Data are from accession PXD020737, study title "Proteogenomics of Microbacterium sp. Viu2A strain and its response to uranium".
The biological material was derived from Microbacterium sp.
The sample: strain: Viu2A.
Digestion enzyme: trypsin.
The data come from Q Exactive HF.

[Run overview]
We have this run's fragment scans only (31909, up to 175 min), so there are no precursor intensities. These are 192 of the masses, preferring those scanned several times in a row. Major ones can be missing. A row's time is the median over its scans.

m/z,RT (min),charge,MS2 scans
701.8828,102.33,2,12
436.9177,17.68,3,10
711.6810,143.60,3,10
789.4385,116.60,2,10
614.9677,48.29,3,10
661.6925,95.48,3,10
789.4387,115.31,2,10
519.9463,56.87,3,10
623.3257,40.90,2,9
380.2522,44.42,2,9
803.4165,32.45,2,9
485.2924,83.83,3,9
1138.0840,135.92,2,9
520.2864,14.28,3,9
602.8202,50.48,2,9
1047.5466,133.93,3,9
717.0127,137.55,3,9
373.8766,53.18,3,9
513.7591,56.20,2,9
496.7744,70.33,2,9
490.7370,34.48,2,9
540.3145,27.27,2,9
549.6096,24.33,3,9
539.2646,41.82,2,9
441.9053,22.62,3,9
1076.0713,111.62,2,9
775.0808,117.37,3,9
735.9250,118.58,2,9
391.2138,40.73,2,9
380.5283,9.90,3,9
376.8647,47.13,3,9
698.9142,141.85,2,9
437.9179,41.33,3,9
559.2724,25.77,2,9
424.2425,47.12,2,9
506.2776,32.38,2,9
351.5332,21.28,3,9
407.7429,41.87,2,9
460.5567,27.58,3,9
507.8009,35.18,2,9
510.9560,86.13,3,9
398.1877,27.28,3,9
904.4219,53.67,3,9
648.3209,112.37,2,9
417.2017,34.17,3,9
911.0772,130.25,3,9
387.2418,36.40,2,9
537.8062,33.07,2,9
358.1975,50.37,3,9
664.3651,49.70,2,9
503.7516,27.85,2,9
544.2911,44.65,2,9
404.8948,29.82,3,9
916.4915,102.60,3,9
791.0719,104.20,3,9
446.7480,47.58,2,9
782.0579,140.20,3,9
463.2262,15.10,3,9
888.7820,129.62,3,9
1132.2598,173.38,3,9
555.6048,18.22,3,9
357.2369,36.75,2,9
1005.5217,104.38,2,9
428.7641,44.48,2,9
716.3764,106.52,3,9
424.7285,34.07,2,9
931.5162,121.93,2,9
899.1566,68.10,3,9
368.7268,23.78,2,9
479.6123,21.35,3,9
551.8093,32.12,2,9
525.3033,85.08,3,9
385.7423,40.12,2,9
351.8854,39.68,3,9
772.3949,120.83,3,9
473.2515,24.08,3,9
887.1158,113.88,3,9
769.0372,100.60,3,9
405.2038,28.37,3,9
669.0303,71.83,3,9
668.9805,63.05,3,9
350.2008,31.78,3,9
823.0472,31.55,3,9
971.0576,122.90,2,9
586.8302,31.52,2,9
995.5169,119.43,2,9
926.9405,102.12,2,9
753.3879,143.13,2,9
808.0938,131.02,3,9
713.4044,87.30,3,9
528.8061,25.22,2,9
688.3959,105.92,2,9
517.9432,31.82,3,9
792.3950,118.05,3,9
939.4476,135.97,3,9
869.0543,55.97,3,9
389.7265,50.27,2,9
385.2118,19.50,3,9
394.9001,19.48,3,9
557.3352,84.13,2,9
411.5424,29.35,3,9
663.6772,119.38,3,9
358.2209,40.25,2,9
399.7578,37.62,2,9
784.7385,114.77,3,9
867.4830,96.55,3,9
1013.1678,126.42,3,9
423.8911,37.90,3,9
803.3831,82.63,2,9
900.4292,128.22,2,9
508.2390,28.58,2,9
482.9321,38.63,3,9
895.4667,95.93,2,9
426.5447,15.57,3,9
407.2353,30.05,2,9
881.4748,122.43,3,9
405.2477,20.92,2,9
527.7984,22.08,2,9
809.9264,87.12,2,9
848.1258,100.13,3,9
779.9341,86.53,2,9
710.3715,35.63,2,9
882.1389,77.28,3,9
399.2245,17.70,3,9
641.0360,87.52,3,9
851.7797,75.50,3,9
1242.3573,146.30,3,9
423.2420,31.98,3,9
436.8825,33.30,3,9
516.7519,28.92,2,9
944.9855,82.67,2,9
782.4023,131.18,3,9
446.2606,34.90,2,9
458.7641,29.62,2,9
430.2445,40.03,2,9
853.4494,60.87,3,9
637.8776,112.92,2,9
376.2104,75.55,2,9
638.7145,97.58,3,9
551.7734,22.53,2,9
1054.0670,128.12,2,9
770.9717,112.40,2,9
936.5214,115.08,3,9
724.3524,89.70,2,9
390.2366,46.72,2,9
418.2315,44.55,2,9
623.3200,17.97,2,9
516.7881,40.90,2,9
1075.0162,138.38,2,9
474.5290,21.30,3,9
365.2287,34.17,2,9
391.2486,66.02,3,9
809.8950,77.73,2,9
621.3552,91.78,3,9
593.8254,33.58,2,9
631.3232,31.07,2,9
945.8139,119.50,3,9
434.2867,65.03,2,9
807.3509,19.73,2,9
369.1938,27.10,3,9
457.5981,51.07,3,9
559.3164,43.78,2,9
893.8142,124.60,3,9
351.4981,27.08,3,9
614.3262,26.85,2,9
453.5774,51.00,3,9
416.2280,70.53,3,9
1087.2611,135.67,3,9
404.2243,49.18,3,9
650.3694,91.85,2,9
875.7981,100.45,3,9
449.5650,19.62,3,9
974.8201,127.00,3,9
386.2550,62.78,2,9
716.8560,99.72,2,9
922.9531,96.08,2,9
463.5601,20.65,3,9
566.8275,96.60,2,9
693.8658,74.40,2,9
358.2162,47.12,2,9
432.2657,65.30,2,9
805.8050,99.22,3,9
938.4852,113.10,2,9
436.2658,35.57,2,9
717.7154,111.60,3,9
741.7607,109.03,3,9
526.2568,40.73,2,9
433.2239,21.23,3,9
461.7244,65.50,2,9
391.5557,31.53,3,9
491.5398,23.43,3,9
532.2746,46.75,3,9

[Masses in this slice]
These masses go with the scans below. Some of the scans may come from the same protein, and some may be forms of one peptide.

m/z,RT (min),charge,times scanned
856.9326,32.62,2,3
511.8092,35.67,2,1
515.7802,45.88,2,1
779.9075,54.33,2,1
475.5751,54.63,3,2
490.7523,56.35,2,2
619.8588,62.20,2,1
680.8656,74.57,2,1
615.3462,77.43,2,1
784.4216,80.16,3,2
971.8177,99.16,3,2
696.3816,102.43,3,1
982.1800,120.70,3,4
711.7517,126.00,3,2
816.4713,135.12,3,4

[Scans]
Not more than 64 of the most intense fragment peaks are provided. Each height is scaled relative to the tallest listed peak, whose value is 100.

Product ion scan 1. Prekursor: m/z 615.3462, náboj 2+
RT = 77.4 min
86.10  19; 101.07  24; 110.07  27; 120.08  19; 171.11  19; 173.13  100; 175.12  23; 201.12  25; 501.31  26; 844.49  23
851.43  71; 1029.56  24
Top candidate: TVQGTLEAALAR
Match confidence: probable, 90%
Marked peaks:
173.13	a2
501.31	y5
201.12	b2
1029.56	y10
101.07	imm(Q)
844.49	y8
175.12	y1
86.10	imm(L/I)

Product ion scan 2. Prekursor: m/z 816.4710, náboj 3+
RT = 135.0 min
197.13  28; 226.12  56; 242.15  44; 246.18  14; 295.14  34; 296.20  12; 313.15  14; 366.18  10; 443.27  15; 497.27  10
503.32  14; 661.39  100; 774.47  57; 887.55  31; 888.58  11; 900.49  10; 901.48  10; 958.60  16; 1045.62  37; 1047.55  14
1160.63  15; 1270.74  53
Top candidate: no reliable match

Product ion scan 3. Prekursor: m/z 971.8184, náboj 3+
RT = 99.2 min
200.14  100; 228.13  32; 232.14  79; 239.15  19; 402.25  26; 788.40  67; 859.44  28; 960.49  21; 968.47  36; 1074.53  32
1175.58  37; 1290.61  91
Top candidate: NIANQEANLIEQTALDTNTANSNAGIGR
Match confidence: probable, 90%
Marked peaks:
200.14	a2
1290.61	y13
232.14	y2
788.40	y8
1175.58	y12
968.47	b9
228.13	b2
1074.53	y11
859.44	y9
402.25	y4
960.49	y10

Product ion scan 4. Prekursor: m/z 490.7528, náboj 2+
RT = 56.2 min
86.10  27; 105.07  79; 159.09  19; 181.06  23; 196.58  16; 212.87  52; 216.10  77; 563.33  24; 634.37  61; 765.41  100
Top candidate: SQMAAGFLR
Match confidence: probable, 90%
Marked peaks:
765.41	y7
216.10	b2
634.37	y6
86.10	imm(L/I)
563.33	y5

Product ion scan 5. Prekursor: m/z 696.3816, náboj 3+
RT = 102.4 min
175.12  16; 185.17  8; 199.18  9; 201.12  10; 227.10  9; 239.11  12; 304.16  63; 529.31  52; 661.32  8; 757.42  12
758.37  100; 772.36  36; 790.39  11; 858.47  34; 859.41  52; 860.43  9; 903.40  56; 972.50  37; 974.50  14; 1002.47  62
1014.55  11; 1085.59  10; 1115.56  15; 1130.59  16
Top candidate: RGFNIDSLAVGVTEVPGISR
Match confidence: probable, 90%
Marked peaks:
529.31	y5
772.36	b7-H2O
858.47	y8
175.12	y1
1130.59	b11
974.50	b9
757.42	y7
1014.55	y10
790.39	b7
Likely interfering peptide: THQYELMVILTPEIDER, 3+, precursor 696.35. Ions: b2 239.11, y2 304.16, y6 758.37, y7 859.41, b7 903.40, y8 972.50, b8 1002.47, y9 1085.59, b9 1115.56

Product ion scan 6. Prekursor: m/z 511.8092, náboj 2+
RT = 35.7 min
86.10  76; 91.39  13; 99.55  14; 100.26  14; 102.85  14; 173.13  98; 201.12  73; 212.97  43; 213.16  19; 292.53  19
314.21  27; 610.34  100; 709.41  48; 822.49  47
Top candidate: SILVVAHAGR
Match confidence: probable, 90%
Marked peaks:
610.34	y6
173.13	a2
86.10	imm(L/I)
201.12	b2
709.41	y7
822.49	y8
314.21	b3
213.16	int LV

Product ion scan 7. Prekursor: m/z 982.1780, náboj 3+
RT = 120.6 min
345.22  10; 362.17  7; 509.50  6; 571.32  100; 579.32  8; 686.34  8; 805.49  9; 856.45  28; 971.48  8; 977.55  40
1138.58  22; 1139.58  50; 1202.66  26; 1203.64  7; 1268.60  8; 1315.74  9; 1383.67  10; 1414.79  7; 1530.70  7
Top candidate: LSVAHALLGDPGALVFDEPAN(+0.98)GLDPEGIR
Match confidence: probable, 90%
Marked peaks:
571.32	y5
1139.58	y11
977.55	b10
856.45	y8
1202.66	b13
345.22	y3
805.49	b8
1315.74	b14
1268.60	y12
971.48	y9
579.32	b6
686.34	y6
362.17	int VFD
1530.70	y14
1414.79	b15

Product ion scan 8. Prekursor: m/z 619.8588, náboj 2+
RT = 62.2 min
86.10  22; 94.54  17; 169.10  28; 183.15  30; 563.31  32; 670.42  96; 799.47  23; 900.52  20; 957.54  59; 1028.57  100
Top candidate: IPAGTEPTLALR
Match confidence: confident, 99%
Marked peaks:
1028.57	y10
670.42	y6
957.54	y9
563.31	y11^2
183.15	a2
169.10	int PA
799.47	y7
86.10	imm(L/I)
900.52	y8

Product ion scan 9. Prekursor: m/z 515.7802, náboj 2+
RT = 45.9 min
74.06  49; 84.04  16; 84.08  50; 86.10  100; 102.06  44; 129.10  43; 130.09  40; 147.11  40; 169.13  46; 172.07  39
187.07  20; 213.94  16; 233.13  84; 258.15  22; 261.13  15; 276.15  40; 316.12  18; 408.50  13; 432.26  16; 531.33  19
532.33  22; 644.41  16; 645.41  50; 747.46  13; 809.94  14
Top candidate: ADEALVISGR
Match confidence: confident, 99%
Marked peaks:
86.10	imm(L/I)
102.06	imm(E)
258.15	int ISG
187.07	b2
531.33	y5
316.12	b3
84.04	imm(E-H2O)
644.41	y6
432.26	y4

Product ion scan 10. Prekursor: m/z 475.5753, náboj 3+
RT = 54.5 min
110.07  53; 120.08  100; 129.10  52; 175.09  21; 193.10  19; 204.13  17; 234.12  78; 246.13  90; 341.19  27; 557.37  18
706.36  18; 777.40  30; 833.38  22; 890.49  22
Top candidate: NFC(+57.02)IIAHIDHGK
Match confidence: probable, 90%
Marked peaks:
120.08	imm(F)
234.12	a2
110.07	imm(H)
129.10	y1-H2O
777.40	y7
341.19	y3
890.49	y8
706.36	y6
204.13	y2

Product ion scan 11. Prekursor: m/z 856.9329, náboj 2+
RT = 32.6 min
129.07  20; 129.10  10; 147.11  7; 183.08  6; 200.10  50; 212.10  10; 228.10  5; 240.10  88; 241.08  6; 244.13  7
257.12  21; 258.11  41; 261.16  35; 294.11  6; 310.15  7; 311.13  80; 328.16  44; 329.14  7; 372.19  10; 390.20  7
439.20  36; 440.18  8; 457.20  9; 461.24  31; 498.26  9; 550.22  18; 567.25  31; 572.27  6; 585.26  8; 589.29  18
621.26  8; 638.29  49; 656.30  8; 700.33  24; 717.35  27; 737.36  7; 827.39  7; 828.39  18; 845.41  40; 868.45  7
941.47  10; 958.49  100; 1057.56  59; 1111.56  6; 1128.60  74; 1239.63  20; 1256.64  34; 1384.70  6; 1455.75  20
Top candidate: EQAQQAVLQQQAENK
Match confidence: confident, 99%
Marked peaks:
958.49	y8
240.10	b2-H2O
311.13	b3-H2O
1128.60	y10
1057.56	y9
200.10	int QA
638.29	b6-H2O
328.16	int QAQ
258.11	b2
845.41	y7
439.20	b4-H2O
261.16	y2
567.25	b5-H2O
461.24	y4
717.35	y6
700.33	y6-NH3
257.12	int QQ
1239.63	y11-NH3
1455.75	y13
828.39	y7-NH3
589.29	y5
372.19	y3-H2O
129.10	y1-H2O
941.47	y8-NH3
498.26	int LQQQ
457.20	b4
656.30	b6
585.26	b5
440.18	b4-NH3
147.11	y1
390.20	y3
329.14	b3
868.45	b8
737.36	b7-H2O
827.39	y7-H2O
244.13	y2-NH3
1384.70	y12
241.08	b2-NH3
1111.56	y10-NH3
572.27	y5-NH3

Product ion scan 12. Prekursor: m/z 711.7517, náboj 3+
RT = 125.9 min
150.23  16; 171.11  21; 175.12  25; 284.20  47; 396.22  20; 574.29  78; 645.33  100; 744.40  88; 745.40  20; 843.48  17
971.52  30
Top candidate: GLLVGVALTAPVAGAVVAAAQER
Match confidence: probable, 90%
Marked peaks:
645.33	y6
744.40	y7
574.29	y5
284.20	b3
971.52	y10
175.12	y1
171.11	b2
843.48	y8

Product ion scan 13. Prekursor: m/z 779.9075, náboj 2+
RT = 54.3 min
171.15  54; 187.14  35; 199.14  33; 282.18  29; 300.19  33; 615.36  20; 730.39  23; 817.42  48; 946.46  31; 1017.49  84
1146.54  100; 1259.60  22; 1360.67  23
Top candidate: VVTIEAESDNAAIAR
Match confidence: confident, 99%
Marked peaks:
1146.54	y11
1017.49	y10
171.15	a2
817.42	y8
300.19	b3
199.14	b2
946.46	y9
282.18	b3-H2O
730.39	y7
1360.67	y13
1259.60	y12
615.36	y6

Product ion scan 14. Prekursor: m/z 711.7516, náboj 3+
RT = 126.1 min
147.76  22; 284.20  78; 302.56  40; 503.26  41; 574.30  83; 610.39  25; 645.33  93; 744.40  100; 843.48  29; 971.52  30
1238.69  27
The same precursor as scan 12 and at about the same time. The peaks in common include scan 12's b3, y5, y6 and y7.
Top candidate: GLLVGVALTAPVAGAVVAAAQER
Match confidence: probable, 90%
Marked peaks:
744.40	y7
645.33	y6
574.30	y5
284.20	b3
503.26	y4
1238.69	y13
610.39	b7

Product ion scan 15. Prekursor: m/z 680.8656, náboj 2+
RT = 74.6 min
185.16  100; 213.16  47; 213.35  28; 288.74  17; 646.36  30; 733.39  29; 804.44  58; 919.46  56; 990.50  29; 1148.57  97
Top candidate: LVSAADASPLGFGR
Match confidence: probable, 90%
Marked peaks:
185.16	a2
1148.57	y12
804.44	y8
919.46	y9
213.16	b2
646.36	y6
990.50	y10
733.39	y7

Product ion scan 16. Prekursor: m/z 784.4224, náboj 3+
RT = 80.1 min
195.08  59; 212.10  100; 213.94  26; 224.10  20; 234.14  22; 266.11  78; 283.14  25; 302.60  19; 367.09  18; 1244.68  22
Top candidate: NPAPEEGVTLVPVRDETLSLSK
Match confidence: possible, 60%
Marked peaks:
212.10	b2
266.11	b3-NH3
195.08	b2-NH3
283.14	b3
1244.68	y11
234.14	y2

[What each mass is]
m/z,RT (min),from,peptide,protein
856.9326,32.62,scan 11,EQAQQAVLQQQAENK,Flotillin (A0A4Y4BDU8)
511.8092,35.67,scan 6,SILVVAHAGR,NAD kinase (A0ACD4B9Y3)
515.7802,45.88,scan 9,ADEALVISGR,Flotillin (A0A4Y4BDU8)
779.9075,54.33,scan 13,VVTIEAESDNAAIAR,O-methyltransferase (A0A4Y4B5N3)
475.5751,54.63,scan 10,NFC(+57.02)IIAHIDHGK,lepA
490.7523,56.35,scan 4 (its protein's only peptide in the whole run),SQMAAGFLR,Arsenate reductase ArsC (A0AAJ5VCU2) (rests on one peptide)
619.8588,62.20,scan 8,IPAGTEPTLALR,DUF917 domain-containing protein (A0ACD4B810)
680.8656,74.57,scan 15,LVSAADASPLGFGR,RDD domain-containing protein (A0AAD3ZY81)
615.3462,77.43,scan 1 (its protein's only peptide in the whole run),TVQGTLEAALAR,truA (rests on one peptide)
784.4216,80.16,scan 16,NPAPEEGVTLVPVRDETLSLSK (uncertain),"RDD domain-containing protein (A0AAD3ZY81), if the peptide is right"
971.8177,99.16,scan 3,NIANQEANLIEQTALDTNTANSNAGIGR,Flotillin (A0A4Y4BDU8)
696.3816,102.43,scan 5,RGFNIDSLAVGVTEVPGISR,ilvN
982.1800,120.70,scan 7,LSVAHALLGDPGALVFDEPAN(+0.98)GLDPEGIR,ATP-binding cassette domain-containing protein (A0AAJ6AMQ3)
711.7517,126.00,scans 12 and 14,GLLVGVALTAPVAGAVVAAAQER,Acetylornithine transaminase (A0AAD3X1Z7)
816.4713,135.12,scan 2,unlabelled,-

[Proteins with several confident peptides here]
- Scans 3, 9 and 11: 3 peptides of Flotillin (MLI01_29580, A0A4Y4BDU8, Microbacterium maritypicum). These scans cover residues 40-49, 240-267 and 281-295 of its 534 residues.